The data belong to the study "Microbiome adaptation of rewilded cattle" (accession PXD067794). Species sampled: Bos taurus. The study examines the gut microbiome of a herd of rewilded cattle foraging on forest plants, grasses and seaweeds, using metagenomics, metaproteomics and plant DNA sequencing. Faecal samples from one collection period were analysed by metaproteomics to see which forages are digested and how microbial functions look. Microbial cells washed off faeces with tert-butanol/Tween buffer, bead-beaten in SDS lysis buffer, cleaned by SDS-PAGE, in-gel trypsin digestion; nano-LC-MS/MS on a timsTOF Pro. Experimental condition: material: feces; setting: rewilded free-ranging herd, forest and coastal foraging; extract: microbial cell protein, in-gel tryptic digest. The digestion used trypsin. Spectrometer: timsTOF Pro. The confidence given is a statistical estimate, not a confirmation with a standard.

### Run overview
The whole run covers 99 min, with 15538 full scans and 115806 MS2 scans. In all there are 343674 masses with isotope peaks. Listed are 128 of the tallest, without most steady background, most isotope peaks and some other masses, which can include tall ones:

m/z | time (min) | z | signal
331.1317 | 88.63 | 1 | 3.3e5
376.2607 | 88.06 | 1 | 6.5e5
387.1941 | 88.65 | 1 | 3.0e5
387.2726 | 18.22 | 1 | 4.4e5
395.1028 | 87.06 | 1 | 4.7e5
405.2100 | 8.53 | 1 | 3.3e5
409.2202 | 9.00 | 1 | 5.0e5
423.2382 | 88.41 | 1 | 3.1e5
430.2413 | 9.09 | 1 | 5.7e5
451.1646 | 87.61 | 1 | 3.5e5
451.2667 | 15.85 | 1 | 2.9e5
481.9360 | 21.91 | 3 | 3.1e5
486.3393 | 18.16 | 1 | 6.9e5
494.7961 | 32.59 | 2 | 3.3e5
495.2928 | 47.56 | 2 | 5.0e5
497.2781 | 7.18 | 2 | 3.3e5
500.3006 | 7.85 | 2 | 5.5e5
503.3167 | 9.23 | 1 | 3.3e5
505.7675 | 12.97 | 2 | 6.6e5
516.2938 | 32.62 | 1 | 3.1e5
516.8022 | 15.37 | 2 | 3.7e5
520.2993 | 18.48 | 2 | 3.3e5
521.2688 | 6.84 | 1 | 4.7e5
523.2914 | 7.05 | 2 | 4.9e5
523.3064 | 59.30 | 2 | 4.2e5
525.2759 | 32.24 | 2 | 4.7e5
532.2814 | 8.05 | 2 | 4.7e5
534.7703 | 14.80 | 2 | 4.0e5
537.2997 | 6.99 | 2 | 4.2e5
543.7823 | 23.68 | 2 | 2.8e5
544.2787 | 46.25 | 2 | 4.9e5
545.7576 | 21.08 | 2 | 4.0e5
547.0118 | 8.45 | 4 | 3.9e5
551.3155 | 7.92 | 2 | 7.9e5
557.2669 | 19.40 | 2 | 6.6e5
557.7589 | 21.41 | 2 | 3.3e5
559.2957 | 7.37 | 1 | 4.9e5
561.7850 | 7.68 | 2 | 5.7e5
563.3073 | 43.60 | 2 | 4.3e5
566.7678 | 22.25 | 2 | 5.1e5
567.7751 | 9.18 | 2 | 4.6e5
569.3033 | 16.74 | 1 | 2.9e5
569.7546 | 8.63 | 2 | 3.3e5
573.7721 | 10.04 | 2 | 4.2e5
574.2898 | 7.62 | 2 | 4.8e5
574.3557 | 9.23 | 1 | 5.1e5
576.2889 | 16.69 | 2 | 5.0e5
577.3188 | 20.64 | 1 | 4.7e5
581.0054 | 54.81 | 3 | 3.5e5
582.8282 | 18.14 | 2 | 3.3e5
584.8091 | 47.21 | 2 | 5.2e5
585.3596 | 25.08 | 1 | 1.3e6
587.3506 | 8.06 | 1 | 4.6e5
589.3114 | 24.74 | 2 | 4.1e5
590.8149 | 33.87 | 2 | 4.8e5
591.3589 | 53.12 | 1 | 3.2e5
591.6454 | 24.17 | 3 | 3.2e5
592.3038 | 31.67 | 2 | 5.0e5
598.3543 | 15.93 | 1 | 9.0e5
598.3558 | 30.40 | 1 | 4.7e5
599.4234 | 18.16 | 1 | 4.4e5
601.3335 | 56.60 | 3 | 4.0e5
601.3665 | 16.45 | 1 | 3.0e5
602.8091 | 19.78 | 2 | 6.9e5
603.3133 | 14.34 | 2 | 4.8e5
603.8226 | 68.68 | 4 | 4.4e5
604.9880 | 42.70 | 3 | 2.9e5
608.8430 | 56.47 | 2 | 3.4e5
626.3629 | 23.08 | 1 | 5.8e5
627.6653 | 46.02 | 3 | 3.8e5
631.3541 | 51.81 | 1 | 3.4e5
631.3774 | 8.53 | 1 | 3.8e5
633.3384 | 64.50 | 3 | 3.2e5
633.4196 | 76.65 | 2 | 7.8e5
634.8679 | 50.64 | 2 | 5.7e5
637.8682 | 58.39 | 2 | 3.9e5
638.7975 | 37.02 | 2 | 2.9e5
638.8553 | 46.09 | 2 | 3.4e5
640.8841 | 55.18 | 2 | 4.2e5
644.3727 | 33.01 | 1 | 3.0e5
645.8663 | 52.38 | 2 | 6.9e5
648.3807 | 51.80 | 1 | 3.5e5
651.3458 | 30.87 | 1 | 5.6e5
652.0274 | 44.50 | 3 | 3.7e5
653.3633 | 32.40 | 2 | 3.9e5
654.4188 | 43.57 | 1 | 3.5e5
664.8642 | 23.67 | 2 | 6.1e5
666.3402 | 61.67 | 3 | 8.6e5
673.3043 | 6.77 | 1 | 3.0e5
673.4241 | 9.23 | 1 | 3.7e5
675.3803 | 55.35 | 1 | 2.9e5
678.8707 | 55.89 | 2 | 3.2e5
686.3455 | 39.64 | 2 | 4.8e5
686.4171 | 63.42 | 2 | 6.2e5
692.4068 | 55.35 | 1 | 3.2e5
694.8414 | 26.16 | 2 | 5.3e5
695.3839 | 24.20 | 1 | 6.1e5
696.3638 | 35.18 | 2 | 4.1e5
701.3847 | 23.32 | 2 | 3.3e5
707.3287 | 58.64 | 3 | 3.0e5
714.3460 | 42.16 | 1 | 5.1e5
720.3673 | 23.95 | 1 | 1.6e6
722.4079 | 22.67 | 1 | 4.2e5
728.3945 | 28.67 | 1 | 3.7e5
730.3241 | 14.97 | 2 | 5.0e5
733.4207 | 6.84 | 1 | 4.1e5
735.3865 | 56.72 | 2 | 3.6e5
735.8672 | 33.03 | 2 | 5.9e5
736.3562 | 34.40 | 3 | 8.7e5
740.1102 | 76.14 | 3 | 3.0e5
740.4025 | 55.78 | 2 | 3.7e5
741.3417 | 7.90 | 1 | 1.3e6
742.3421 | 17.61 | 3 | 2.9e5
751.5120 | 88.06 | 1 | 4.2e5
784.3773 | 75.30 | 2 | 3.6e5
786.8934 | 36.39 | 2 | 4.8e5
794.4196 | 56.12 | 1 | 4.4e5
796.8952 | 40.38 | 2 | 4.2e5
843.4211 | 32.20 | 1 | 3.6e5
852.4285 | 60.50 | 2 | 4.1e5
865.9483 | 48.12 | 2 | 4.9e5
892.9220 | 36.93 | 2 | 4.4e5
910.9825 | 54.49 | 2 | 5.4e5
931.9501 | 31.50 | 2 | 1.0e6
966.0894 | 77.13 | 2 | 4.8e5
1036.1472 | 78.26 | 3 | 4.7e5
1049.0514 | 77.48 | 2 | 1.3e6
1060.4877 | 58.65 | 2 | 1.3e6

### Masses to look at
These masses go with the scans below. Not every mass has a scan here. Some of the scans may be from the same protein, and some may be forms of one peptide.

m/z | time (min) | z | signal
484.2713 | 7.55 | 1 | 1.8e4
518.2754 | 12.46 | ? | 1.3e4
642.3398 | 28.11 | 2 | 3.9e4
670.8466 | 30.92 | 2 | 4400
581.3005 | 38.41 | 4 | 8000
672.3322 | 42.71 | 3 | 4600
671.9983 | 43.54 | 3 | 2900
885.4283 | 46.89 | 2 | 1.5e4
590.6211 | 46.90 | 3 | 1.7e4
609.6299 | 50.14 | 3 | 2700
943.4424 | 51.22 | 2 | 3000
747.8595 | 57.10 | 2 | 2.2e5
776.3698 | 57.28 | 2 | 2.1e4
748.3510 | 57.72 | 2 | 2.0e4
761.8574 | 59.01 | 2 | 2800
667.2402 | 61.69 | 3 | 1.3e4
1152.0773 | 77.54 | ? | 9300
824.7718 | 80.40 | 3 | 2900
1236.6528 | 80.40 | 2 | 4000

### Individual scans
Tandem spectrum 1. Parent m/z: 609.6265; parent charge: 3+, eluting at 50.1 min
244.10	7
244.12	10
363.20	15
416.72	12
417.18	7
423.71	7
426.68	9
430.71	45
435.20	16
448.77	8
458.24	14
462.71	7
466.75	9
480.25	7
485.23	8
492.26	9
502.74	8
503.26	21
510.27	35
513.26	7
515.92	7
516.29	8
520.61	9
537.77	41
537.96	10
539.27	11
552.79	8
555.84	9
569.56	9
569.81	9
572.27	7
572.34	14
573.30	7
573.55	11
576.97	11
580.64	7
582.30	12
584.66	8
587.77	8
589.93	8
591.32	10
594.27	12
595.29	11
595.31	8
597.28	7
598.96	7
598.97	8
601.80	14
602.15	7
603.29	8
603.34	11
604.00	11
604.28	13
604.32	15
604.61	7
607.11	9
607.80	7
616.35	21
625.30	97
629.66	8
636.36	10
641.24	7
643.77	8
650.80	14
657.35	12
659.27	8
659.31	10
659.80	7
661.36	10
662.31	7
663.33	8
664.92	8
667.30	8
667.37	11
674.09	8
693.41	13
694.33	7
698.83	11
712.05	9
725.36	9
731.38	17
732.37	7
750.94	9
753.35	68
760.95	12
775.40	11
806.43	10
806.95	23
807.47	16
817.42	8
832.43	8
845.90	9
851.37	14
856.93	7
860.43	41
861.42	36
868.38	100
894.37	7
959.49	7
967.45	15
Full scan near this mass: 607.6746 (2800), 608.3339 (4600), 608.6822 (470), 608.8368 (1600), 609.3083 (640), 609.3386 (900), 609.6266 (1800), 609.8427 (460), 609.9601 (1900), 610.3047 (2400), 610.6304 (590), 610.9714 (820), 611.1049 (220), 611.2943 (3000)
Best candidate: M(ox)K(cam)GLIDEVDQDFTSR
Posterior probability: 30%
Could also be: (cam)-M(ox)KGLIDEVDQDFTSR 30%
The peaks do not settle the modification site.
Matched peaks (best match): internal-DQ (244.10), y3 (363.20), b7(2+) (430.71), b8(2+) (480.25), y4-H2O (492.26), b4 (503.26), y4 (510.27), b9(2+) (537.77), b5 (616.35), y5 (625.30), b11-NH3(2+) (650.80), b11(2+) (659.31), b6-CH4SO (667.37), b6 (731.38), y6 (753.35), b7 (860.43), y7 (868.38), b8 (959.49), y8 (967.45)

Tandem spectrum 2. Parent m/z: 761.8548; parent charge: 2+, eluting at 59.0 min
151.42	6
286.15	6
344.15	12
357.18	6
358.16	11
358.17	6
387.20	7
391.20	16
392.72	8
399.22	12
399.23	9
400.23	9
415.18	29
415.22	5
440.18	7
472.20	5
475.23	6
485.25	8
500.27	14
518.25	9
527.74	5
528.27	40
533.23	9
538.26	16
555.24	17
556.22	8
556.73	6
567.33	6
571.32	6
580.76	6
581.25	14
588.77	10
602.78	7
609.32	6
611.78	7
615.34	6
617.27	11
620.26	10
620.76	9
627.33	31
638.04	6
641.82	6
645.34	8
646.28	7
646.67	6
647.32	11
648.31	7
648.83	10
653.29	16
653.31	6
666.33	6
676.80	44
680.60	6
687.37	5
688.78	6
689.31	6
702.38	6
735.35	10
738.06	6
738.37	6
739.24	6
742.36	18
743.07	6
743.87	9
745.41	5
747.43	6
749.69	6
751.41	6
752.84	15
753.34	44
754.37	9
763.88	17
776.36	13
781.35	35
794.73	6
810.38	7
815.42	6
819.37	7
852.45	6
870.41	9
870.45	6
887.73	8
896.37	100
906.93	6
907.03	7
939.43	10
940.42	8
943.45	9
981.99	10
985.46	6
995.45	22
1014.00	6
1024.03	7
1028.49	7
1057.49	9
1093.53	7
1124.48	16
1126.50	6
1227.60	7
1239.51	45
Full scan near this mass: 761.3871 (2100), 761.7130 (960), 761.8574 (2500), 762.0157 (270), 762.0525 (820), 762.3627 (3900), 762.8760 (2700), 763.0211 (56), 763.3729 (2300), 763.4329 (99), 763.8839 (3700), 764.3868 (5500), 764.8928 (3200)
Best candidate: GLIDEVDQDFTS(fo)R
Posterior probability: 55%
Could also be: GLIDEVDQDFT(fo)SR 30%
The peaks do not settle the modification site.
Matched peaks (best match): internal-IDE (358.16), y3 (391.20), b4 (399.22), y7-NH3(2+) (440.18), internal-EVDQ (472.20), a5 (500.27), b5 (528.27), y4 (538.26), b6-H2O (609.32), y10(2+) (620.26), b6 (627.33), y5 (653.29), y11(2+) (676.80), b7 (742.36), precursor-H2O(2+) (752.84), precursor-NH3(2+) (753.34), y6 (781.35), b8 (870.41), y7 (896.37), b9 (985.46), y8 (995.45), y9 (1124.48), y10 (1239.51)

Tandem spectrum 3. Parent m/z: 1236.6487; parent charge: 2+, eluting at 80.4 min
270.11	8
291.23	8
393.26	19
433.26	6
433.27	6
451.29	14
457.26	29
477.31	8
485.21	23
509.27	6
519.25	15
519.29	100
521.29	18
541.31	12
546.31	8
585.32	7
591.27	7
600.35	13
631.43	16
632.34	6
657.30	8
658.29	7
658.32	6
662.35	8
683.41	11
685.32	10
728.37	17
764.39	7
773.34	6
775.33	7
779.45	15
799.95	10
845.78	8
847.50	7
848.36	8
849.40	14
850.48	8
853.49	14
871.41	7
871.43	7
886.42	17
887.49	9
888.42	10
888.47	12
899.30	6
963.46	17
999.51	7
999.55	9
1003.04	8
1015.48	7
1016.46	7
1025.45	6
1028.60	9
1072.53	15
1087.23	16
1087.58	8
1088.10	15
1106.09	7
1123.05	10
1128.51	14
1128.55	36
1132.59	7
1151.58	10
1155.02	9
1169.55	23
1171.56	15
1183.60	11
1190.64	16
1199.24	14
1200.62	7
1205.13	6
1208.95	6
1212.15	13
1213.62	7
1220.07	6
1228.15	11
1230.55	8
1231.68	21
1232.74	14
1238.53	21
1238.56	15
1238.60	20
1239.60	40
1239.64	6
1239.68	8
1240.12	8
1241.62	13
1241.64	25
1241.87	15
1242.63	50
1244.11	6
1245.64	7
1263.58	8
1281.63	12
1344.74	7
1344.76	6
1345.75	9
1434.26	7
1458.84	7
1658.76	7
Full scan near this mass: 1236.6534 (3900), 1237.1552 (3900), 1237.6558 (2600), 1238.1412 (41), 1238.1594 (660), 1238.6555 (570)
Best candidate: GIETGAEDLEILPNGLAFISSGLR
Posterior probability: 90%
Matched peaks: y5 (519.29), b7 (658.29), b8 (773.34), y7 (779.45), y8 (850.48), b9 (886.42), b11 (1128.55), y22(2+) (1151.58), precursor-NH3(2+) (1228.15), y12 (1231.68), b12 (1241.62), y13 (1344.76)

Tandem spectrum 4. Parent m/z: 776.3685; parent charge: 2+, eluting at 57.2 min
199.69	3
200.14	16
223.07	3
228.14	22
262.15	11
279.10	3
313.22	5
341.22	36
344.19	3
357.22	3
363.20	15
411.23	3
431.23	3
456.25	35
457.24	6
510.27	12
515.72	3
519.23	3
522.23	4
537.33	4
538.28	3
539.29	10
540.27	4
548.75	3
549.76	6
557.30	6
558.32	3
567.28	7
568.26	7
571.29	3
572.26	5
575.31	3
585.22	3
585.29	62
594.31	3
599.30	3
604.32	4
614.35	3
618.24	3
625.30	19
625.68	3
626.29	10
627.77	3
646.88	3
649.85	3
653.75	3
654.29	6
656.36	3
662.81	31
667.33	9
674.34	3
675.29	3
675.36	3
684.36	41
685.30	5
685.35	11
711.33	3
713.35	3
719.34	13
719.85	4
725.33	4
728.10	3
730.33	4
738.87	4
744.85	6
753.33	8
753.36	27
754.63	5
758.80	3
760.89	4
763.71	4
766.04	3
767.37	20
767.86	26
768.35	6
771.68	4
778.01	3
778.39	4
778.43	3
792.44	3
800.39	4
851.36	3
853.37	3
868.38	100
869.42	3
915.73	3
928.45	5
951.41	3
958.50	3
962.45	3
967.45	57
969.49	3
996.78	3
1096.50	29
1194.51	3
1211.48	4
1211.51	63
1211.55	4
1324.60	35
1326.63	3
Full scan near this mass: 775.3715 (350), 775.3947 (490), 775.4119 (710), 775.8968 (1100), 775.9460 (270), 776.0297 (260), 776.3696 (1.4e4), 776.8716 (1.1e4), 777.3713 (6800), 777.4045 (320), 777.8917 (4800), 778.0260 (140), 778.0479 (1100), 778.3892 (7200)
Best candidate: (cam)-GLIDEVDQDFTSR
Posterior probability: 90%
Matched peaks: b2 (228.14), y2 (262.15), a3 (313.22), b3 (341.22), y3 (363.20), b4 (456.25), y4 (510.27), y9(2+) (548.75), a5 (557.30), b5-H2O (567.28), b5 (585.29), y5 (625.30), y11-NH3(2+) (654.29), y11(2+) (662.81), b6 (684.36), y12(2+) (719.34), y6 (753.36), precursor-H2O(2+) (767.37), precursor-NH3(2+) (767.86), y7-NH3 (851.36), y7 (868.38), y8 (967.45), y9 (1096.50), y10-NH3 (1194.51), y10 (1211.51), y11 (1324.60)

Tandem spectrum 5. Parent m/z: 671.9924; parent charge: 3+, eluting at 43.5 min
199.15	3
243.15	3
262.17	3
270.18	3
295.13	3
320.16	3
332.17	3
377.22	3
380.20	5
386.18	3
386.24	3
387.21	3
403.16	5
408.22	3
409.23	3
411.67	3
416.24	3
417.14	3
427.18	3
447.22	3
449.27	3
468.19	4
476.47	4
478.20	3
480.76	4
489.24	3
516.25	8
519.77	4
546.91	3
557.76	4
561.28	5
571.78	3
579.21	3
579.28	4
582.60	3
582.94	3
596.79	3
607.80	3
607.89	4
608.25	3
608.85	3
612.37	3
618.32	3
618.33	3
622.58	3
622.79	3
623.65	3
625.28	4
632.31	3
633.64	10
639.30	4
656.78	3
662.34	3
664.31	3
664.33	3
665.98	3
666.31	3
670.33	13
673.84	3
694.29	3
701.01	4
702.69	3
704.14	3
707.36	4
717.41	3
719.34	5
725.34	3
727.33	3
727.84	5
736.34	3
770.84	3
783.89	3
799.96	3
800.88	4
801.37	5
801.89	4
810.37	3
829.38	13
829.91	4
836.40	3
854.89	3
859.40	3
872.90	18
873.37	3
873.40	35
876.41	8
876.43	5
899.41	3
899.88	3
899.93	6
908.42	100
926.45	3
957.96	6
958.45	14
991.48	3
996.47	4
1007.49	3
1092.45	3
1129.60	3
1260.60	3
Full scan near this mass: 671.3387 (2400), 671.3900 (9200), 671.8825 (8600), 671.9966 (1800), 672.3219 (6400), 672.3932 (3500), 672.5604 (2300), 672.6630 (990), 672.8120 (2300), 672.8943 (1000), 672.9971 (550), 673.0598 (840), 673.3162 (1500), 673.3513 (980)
Best candidate: VVASGFDFANGISM(ox)SPDRK
Posterior probability: 90%
Matched peaks: b2 (199.15), b3 (270.18), precursor-H2O(3+) (665.98), precursor-NH3(3+) (666.31), y13(2+) (727.33), y13(2+)+i (727.84), y14(2+) (800.88), y14(2+)+i (801.37), y15(2+) (829.38), y7 (836.40), y16(2+) (872.90), y16(2+)+i (873.40), b9-H2O (876.43), y17-H2O(2+) (899.41), y17(2+) (908.42), y18(2+) (957.96), precursor(2+) (1007.49)

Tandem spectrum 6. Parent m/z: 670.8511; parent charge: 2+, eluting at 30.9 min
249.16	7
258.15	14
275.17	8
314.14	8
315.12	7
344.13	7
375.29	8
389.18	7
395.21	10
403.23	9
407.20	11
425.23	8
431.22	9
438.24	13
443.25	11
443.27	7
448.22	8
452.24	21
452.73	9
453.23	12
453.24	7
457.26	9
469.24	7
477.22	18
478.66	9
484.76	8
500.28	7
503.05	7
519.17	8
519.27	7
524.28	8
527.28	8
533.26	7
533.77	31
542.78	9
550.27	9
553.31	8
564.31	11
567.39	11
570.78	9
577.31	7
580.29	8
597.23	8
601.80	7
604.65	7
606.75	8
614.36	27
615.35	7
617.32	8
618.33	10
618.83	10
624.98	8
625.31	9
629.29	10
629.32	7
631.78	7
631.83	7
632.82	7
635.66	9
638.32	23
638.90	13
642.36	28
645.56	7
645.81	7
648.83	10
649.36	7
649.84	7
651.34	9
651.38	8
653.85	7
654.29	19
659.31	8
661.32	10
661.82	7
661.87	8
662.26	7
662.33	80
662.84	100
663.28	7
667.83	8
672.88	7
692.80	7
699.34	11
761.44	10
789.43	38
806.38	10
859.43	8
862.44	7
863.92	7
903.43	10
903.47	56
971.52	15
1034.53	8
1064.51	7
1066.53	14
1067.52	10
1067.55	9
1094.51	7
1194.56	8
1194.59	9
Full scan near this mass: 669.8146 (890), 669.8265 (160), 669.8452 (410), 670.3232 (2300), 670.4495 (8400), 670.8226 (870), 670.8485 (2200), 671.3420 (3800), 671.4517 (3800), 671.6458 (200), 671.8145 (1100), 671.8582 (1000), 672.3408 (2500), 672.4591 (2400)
Best candidate: none found

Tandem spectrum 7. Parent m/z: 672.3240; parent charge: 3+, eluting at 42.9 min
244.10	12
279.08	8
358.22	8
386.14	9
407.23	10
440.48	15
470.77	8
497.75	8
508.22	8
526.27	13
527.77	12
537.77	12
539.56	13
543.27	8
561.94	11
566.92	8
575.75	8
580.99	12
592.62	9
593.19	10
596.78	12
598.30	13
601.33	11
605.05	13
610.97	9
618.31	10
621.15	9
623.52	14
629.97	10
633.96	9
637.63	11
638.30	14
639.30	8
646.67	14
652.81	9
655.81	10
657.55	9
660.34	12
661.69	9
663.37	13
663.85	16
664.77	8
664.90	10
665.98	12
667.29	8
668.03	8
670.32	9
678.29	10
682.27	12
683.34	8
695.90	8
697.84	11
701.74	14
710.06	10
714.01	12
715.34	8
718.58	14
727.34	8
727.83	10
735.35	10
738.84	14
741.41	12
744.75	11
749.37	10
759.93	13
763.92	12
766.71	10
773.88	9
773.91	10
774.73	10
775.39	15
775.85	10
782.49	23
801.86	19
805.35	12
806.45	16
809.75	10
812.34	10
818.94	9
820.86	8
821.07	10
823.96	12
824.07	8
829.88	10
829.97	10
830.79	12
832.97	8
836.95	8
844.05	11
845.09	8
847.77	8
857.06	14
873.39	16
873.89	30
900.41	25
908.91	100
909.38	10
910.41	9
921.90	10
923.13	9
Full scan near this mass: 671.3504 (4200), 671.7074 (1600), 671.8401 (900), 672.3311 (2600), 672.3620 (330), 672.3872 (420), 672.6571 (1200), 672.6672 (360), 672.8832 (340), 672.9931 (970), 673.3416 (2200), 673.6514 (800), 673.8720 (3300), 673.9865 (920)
Against scan 5, this peptide measures about 0.99 Da heavier. Moved by the same mass, divided by the ion's charge: scan 5's y13(2+) to 727.83, y15(2+) to 829.88, y16(2+) to 873.39, y17(2+) to 908.91.
Best candidate: VVASGFDFAN(deam)GISM(ox)SPDRK
Posterior probability: 55%
Matched peaks: y11(2+) (596.78), y18(3+) (639.30), y12(2+) (670.32), y13(2+) (727.83), y6 (749.37), y15-H2O(2+) (820.86), y15(2+) (829.88), y16(2+) (873.39), y16(2+)+i (873.89), y17-NH3(2+) (900.41), y17(2+) (908.91)

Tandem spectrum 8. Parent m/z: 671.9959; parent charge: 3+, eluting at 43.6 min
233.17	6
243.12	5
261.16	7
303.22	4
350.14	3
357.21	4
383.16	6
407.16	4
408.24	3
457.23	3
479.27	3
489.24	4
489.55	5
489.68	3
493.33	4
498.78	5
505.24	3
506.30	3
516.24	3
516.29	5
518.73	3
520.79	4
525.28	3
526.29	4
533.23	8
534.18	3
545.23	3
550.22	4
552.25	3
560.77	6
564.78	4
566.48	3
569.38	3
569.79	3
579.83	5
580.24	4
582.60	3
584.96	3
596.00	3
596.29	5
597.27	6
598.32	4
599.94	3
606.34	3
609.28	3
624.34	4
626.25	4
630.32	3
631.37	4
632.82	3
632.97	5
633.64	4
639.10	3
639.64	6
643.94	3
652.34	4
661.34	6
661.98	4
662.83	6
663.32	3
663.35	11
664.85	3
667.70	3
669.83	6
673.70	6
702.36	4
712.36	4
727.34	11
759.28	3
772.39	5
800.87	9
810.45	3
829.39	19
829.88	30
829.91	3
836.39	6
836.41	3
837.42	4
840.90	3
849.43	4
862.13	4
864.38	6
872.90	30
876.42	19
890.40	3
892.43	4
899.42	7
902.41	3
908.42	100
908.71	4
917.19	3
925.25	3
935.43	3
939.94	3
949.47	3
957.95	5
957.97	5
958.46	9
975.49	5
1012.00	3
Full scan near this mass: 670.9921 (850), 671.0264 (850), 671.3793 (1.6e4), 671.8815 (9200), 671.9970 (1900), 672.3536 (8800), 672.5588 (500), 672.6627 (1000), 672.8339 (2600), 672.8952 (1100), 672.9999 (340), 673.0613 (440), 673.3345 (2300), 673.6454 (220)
Same precursor as scan 5 and at about the same time. The peaks in common include scan 5's y7, y13(2+), y14(2+), y15(2+), y16(2+), y17(2+) and y18(2+).
Best candidate: VVASGFDFANGISM(ox)SPDRK
Posterior probability: 99%
Matched peaks: y2 (303.22), b4 (357.21), internal-SGFD (407.16), y10(2+) (560.77), y11(2+) (596.29), y12(2+) (669.83), y13(2+) (727.34), y7-CH4SO (772.39), y14(2+) (800.87), y15(2+) (829.39), y15(2+)+i (829.88), y7 (836.39), y16-CH4SO(2+) (840.90), y16-NH3(2+) (864.38), y16(2+) (872.90), b9-H2O (876.42), y17-H2O(2+) (899.42), y17(2+) (908.42), y8 (949.47), y18(2+) (957.95), y18(2+)+i (958.46)

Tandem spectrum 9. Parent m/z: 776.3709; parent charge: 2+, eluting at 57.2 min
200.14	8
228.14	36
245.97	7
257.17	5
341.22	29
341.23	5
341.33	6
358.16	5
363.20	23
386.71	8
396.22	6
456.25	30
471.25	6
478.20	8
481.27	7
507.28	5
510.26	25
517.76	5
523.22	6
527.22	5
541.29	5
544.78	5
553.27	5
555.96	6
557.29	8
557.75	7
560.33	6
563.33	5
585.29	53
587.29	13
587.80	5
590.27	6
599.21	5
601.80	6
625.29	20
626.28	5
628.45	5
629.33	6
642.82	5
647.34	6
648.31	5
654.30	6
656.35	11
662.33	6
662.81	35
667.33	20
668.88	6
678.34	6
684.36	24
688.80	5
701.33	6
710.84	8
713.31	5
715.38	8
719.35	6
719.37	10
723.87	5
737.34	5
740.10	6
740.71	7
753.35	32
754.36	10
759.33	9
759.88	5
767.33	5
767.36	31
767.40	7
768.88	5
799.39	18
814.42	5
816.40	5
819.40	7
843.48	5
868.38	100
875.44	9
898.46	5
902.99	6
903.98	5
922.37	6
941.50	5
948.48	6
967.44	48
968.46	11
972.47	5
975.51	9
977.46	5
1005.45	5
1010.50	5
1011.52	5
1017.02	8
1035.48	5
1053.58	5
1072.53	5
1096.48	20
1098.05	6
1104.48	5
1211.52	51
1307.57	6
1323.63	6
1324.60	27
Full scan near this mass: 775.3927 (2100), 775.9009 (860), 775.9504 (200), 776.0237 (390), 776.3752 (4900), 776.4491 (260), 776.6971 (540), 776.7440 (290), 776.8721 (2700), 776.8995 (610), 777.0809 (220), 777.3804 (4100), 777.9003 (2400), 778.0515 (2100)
The same precursor as scan 4 and at about the same time. Shared peaks include that scan's y6, y7, y8, y9, y10, y11, y11(2+) and y12(2+).
Best candidate: (cam)-GLIDEVDQDFTSR
Posterior probability: 90%
Matched peaks: a2 (200.14), b2 (228.14), b3 (341.22), internal-IDE (358.16), y3 (363.20), b4 (456.25), y4 (510.26), a5 (557.29), b5 (585.29), y5 (625.29), y11-NH3(2+) (654.30), y11(2+) (662.81), b6 (684.36), y12-NH3(2+) (710.84), y12(2+) (719.35), y6 (753.35), precursor-H2O(2+) (767.36), b7 (799.39), y7 (868.38), y8 (967.44), y9 (1096.48), y10 (1211.52), y11-NH3 (1307.57), y11 (1324.60)

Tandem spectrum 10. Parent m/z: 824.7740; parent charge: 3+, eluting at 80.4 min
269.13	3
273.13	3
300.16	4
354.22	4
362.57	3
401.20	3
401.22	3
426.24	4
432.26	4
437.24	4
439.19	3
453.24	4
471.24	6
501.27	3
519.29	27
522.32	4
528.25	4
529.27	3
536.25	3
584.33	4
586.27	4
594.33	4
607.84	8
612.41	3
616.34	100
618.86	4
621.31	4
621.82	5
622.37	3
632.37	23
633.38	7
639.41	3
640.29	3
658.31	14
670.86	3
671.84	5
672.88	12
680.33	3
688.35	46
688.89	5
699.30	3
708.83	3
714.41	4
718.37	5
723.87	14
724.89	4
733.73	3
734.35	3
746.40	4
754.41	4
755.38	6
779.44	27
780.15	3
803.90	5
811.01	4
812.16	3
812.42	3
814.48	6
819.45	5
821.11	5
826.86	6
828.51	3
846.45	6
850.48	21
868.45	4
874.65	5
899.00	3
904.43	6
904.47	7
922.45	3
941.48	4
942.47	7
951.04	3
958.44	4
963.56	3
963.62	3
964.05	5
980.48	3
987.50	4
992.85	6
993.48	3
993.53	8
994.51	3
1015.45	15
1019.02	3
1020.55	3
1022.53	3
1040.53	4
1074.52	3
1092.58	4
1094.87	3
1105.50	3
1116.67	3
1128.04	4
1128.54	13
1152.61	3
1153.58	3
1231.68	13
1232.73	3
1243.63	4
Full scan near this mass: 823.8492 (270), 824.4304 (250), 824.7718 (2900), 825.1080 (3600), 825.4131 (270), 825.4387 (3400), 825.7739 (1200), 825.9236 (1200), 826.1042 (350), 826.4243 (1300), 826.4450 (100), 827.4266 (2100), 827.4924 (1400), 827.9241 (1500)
The same neutral mass as scan 3, at another charge and at about the same time. Shared peaks include scan 3's b11, y5, y7, y8 and y12.
Best candidate: GIETGAEDLEILPNGLAFISSGLR
Posterior probability: 99%
Matched peaks: internal-PNG (269.13), b3 (300.16), b4 (401.20), y4 (432.26), a6 (501.27), y5 (519.29), b6 (529.27), y12-NH3(2+) (607.84), y12(2+) (616.34), y6 (632.37), b7-H2O (640.29), b7 (658.31), y13(2+) (672.88), y7 (779.44), y8 (850.48), y17-H2O(2+) (899.00), y9 (963.56), b10 (1015.45), b11 (1128.54), y12 (1231.68)

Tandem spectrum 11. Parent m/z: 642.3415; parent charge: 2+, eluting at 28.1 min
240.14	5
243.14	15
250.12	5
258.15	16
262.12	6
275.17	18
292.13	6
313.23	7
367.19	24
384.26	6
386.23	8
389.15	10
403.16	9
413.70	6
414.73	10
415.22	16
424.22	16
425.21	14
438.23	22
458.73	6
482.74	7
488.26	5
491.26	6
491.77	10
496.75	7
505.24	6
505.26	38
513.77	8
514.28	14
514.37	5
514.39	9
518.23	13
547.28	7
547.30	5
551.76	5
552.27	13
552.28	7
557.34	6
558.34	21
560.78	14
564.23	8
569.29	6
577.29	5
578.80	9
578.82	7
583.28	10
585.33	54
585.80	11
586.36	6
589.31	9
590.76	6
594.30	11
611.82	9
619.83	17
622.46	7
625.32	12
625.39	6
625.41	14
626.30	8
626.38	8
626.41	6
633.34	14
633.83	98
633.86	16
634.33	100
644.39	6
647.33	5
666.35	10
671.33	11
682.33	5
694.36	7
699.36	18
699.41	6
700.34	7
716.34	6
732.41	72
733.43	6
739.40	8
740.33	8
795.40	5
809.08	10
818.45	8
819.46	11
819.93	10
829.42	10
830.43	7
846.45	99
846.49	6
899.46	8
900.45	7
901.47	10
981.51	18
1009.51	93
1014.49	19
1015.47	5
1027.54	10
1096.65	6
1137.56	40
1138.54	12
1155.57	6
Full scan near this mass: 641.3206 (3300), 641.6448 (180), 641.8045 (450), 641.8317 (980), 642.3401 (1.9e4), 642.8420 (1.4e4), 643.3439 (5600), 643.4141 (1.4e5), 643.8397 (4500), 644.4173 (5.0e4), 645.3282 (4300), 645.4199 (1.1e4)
Best candidate: LRDSLFNYQK
Posterior probability: 99%
Matched peaks: y2-NH3 (258.15), internal-FN (262.12), y2 (275.17), b7-H2O(2+) (414.73), b7-NH3(2+) (415.22), y3 (438.23), b8-NH3(2+) (496.75), b8(2+) (505.26), y4 (552.28), b9-NH3(2+) (560.78), b9(2+) (569.29), y9-NH3(2+) (577.29), b5 (585.33), y9(2+) (585.80), precursor-H2O(2+) (633.34), precursor-NH3(2+) (633.83), precursor-NH3(2+)+i (634.33), y5-NH3 (682.33), y5 (699.36), b6 (732.41), y6-NH3 (795.40), a7 (818.45), b7-NH3 (829.42), b7 (846.45), y7 (899.46), a8 (981.51), b8 (1009.51), y8 (1014.49), b9 (1137.56)

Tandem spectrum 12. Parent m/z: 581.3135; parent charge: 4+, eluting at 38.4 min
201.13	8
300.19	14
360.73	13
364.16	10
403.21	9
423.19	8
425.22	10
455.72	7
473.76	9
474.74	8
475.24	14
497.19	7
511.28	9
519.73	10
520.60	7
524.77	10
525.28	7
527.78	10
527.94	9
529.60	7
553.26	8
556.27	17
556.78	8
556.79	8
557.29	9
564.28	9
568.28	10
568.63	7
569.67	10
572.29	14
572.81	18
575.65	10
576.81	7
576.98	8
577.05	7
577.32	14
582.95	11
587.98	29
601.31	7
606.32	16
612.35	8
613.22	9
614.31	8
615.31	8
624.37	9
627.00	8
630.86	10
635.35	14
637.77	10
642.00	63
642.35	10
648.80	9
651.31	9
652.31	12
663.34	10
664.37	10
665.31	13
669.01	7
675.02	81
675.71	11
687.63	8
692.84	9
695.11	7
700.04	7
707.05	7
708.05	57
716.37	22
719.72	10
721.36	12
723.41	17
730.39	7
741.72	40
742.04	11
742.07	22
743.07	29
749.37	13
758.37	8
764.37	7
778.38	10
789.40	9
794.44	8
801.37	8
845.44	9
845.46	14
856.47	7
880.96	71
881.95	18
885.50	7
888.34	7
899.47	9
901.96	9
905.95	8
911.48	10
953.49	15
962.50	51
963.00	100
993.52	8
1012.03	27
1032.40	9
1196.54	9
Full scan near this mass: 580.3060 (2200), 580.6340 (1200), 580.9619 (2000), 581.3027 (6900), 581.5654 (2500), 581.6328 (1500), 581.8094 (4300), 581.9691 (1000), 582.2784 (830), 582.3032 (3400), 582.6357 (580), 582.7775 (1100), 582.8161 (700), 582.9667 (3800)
Best candidate: VTVVYAEDGKVLHGSTVASVYK
Posterior probability: 90%
Matched peaks: b2 (201.13), b3 (300.19), y10(2+) (524.77), y11-NH3(2+) (572.81), precursor-H2O(4+) (576.81), precursor-NH3(4+) (577.05), y12(2+) (630.86), y18(3+) (642.00), y19(3+) (675.02), y20(3+) (708.05), y14(2+) (723.41), y21(3+) (741.72), y16(2+) (845.44), y17(2+) (880.96), y9 (911.48), y18-H2O(2+) (953.49), y18(2+) (962.50), y18(2+)+i (963.00), y19(2+) (1012.03)

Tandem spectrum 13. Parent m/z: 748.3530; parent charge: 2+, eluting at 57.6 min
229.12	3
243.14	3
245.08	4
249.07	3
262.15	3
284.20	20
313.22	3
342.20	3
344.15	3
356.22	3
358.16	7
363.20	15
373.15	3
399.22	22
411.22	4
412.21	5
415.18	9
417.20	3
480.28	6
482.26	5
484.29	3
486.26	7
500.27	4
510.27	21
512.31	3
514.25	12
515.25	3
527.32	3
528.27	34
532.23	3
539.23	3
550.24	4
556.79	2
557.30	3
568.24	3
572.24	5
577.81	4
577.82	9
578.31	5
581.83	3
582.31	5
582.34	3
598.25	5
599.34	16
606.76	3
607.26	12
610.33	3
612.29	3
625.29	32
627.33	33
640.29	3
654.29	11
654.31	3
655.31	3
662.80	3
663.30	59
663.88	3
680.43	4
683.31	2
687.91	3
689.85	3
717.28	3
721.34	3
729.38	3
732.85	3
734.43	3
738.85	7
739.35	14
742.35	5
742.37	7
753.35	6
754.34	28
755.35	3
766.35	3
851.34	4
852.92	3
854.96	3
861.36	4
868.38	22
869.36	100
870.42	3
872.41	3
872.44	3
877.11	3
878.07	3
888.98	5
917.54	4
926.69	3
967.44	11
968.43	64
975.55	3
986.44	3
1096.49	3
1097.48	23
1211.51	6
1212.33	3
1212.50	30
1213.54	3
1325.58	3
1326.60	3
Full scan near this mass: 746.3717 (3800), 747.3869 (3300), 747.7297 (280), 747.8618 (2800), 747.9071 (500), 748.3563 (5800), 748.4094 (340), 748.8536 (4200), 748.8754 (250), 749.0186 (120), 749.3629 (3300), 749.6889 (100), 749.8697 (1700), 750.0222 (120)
Compared with scan 4, this peptide measures about 56.03 Da lighter. Shared peaks include that scan's y2, y3, y4 and y5.
Best candidate: GLIDEVDQ(deam)DFTSR
Posterior probability: 99%
Matched peaks: y2 (262.15), b3 (284.20), internal-LID (342.20), internal-DEV (344.15), internal-IDE (358.16), y3 (363.20), b4 (399.22), a5 (500.27), y4 (510.27), b5 (528.27), y10-NH3(2+) (598.25), a6 (599.34), y10(2+) (606.76), y5 (625.29), b6 (627.33), y11-H2O(2+) (654.29), y11(2+) (663.30), precursor-H2O(2+) (739.35), b7 (742.37), y6 (754.34), y7-H2O (851.34), y7 (869.36), y8 (968.43), b9 (986.44), y9 (1097.48), y10 (1212.50), y11 (1325.58), y11+i (1326.60)

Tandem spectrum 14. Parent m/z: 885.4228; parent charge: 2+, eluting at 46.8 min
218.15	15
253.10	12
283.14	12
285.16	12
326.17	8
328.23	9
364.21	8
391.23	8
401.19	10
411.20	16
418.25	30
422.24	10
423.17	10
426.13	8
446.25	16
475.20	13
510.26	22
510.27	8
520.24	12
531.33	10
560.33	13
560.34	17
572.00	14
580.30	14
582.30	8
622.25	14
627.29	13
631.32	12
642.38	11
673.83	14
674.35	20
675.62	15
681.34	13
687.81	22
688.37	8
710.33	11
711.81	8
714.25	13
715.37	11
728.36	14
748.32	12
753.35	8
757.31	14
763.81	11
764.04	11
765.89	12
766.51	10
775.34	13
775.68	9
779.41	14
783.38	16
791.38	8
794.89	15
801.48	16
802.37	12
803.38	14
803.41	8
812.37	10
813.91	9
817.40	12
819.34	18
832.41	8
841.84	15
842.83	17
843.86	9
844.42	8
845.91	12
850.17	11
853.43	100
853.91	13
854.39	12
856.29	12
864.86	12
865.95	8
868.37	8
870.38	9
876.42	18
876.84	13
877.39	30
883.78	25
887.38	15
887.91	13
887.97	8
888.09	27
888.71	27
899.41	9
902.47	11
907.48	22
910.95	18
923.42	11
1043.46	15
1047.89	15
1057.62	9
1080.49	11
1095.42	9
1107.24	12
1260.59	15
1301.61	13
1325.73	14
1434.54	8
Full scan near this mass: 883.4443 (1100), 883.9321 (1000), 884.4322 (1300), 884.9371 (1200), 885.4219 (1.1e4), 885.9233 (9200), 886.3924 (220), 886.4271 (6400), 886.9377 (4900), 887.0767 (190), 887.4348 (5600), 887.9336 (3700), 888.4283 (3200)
Relative to scan 9, the neutral mass is about 218.10 Da heavier. Shared peaks include that scan's y4, y6 and y7. Shifted by that mass: scan 9's b2 to 446.25 (b4 here), b4 to 674.35 (b6 here), b6 to 902.47 (b8 here).
Best candidate: M(ox)KGLIDEVDQDFTSR
Posterior probability: 90%
Matched peaks: a4 (418.25), b4 (446.25), y4 (510.26), b6 (674.35), y12-H2O(2+) (710.33), y6 (753.35), y14-NH3(2+) (803.38), b7 (803.41), precursor-CH4SO(2+) (853.43), y7 (868.37), precursor-H2O(2+) (876.42), b8 (902.47), b11 (1260.59)

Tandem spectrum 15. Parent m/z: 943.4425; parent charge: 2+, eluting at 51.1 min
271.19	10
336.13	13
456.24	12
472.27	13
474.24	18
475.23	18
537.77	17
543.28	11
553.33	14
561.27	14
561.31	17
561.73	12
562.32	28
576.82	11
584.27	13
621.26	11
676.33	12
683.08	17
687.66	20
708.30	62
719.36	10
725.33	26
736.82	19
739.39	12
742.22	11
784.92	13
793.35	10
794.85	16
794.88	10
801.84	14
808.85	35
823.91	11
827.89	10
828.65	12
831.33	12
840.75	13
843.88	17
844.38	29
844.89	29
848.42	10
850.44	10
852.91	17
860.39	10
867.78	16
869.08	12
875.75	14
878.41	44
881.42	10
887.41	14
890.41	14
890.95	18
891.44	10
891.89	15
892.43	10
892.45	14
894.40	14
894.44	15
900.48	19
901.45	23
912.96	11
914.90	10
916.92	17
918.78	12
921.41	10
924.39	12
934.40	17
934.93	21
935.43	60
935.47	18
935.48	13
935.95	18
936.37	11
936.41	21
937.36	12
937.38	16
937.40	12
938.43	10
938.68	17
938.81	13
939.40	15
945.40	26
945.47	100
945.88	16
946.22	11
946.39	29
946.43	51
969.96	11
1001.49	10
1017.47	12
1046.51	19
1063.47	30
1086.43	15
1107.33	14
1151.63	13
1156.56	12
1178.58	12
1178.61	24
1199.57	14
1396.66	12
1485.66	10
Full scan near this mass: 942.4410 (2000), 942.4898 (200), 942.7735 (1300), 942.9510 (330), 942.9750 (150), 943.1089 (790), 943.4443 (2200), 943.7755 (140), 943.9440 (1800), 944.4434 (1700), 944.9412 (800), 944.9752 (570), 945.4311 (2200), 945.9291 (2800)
Compared with scan 5, this peptide measures about 128.08 Da lighter. Shifted by that mass, divided by the ion's charge: that scan's y7 to 708.30 (y6 here), y14(2+) to 736.82 (y13(2+) here), y16(2+) to 808.85 (y15(2+) here), y17(2+) to 844.38 (y16(2+) here).
Best candidate: VVASGFDFANGISM(ox)SPDR
Posterior probability: 99%
Matched peaks: b6 (561.31), y5 (621.26), b7 (676.33), y6 (708.30), y13(2+) (736.82), y15(2+) (808.85), y16(2+) (844.38), y8-H2O (860.39), y8 (878.41), b9 (894.44), precursor-NH3(2+) (934.93), y10 (1063.47), b12 (1178.58)

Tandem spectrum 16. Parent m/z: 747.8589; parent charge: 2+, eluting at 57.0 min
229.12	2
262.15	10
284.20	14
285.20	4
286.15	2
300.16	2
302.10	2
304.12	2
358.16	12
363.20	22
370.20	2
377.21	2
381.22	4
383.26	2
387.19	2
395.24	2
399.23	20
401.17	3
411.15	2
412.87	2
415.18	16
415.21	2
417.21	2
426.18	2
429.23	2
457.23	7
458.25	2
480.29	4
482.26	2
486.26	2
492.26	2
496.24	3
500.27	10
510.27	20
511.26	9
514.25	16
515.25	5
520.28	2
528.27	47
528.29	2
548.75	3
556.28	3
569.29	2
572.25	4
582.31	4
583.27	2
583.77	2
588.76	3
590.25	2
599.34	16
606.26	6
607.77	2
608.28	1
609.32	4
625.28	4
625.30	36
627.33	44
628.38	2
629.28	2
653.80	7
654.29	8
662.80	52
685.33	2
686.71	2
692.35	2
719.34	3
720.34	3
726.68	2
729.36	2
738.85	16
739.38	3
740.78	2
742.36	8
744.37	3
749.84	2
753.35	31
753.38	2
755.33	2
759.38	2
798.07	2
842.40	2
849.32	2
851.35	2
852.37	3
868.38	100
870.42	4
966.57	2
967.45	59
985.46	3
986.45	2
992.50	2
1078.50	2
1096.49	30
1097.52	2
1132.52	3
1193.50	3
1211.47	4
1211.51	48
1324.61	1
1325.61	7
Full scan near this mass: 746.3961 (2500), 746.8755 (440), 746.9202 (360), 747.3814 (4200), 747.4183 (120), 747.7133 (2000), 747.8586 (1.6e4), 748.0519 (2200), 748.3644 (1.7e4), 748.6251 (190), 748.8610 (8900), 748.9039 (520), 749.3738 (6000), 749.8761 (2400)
Relative to scan 13, this peptide measures about 0.99 Da lighter. Shared peaks include that scan's b4, b5, b6, b7, y2, y3, y4 and y5. Moved by the same mass: scan 13's b9 to 985.46, y6 to 753.35, y7 to 868.38, y8 to 967.45, y9 to 1096.49.
Best candidate: GLIDEVDQDFTSR
Posterior probability: 99%
Matched peaks: y2 (262.15), b3 (284.20), y3 (363.20), b4-H2O (381.22), b4 (399.23), y7-NH3(2+) (426.18), internal-IDEV (457.23), y4-H2O (492.26), a5 (500.27), y4 (510.27), b5 (528.27), y9(2+) (548.75), a6 (599.34), y10(2+) (606.26), y5-NH3 (608.28), b6-H2O (609.32), y5 (625.30), b6 (627.33), y11-H2O(2+) (653.80), y11-NH3(2+) (654.29), y11(2+) (662.80), y12(2+) (719.34), precursor-H2O(2+) (738.85), b7 (742.36), y6 (753.35), y7-NH3 (851.35), y7 (868.38), b8 (870.42), y8 (967.45), b9 (985.46), y9-H2O (1078.50), y9 (1096.49), b10 (1132.52), y10-H2O (1193.50), y10 (1211.51), y11 (1324.61)

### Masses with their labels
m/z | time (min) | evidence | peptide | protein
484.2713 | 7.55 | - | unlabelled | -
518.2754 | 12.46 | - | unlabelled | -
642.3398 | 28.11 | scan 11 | LRDSLFNYQK | FGA
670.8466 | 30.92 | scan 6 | unlabelled | -
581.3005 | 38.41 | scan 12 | VTVVYAEDGKVLHGSTVASVYK | PON1
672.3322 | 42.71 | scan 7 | VVASGFDFAN(deam)GISM(ox)SPDRK (uncertain) | PON1, if the peptide is right
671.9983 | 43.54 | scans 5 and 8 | VVASGFDFANGISM(ox)SPDRK | PON1
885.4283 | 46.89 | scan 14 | M(ox)KGLIDEVDQDFTSR | FGA
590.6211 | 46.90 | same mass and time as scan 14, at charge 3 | M(ox)KGLIDEVDQDFTSR | FGA
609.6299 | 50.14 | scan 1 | M(ox)K(cam)GLIDEVDQDFTSR (only a guess) | FGA, if the peptide is right
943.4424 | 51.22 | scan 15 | VVASGFDFANGISM(ox)SPDR | PON1
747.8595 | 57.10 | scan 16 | GLIDEVDQDFTSR | FGA
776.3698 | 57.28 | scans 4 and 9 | (cam)-GLIDEVDQDFTSR | FGA
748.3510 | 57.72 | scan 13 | GLIDEVDQ(deam)DFTSR | FGA
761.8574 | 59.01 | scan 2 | GLIDEVDQDFTS(fo)R (site uncertain) | FGA
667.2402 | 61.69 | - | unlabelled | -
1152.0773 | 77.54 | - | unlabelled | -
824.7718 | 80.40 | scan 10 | GIETGAEDLEILPNGLAFISSGLR | PON1
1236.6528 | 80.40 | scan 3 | GIETGAEDLEILPNGLAFISSGLR | PON1

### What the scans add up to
- Scans 2, 4, 9, 11, 13, 14 and 16: 3 peptides of Fibrinogen alpha chain (FGA, P02672). These scans cover residues 73-87 and 91-100 of its 615 residues. Scan 1 may belong here too.
- Scans 3, 5, 8, 10, 12 and 15: 4 peptides of Paraoxonase (PON1, Q2KIW1). These scans cover residues 47-70, 215-233 and 317-338 of its 355 residues. Scan 7 may belong here too.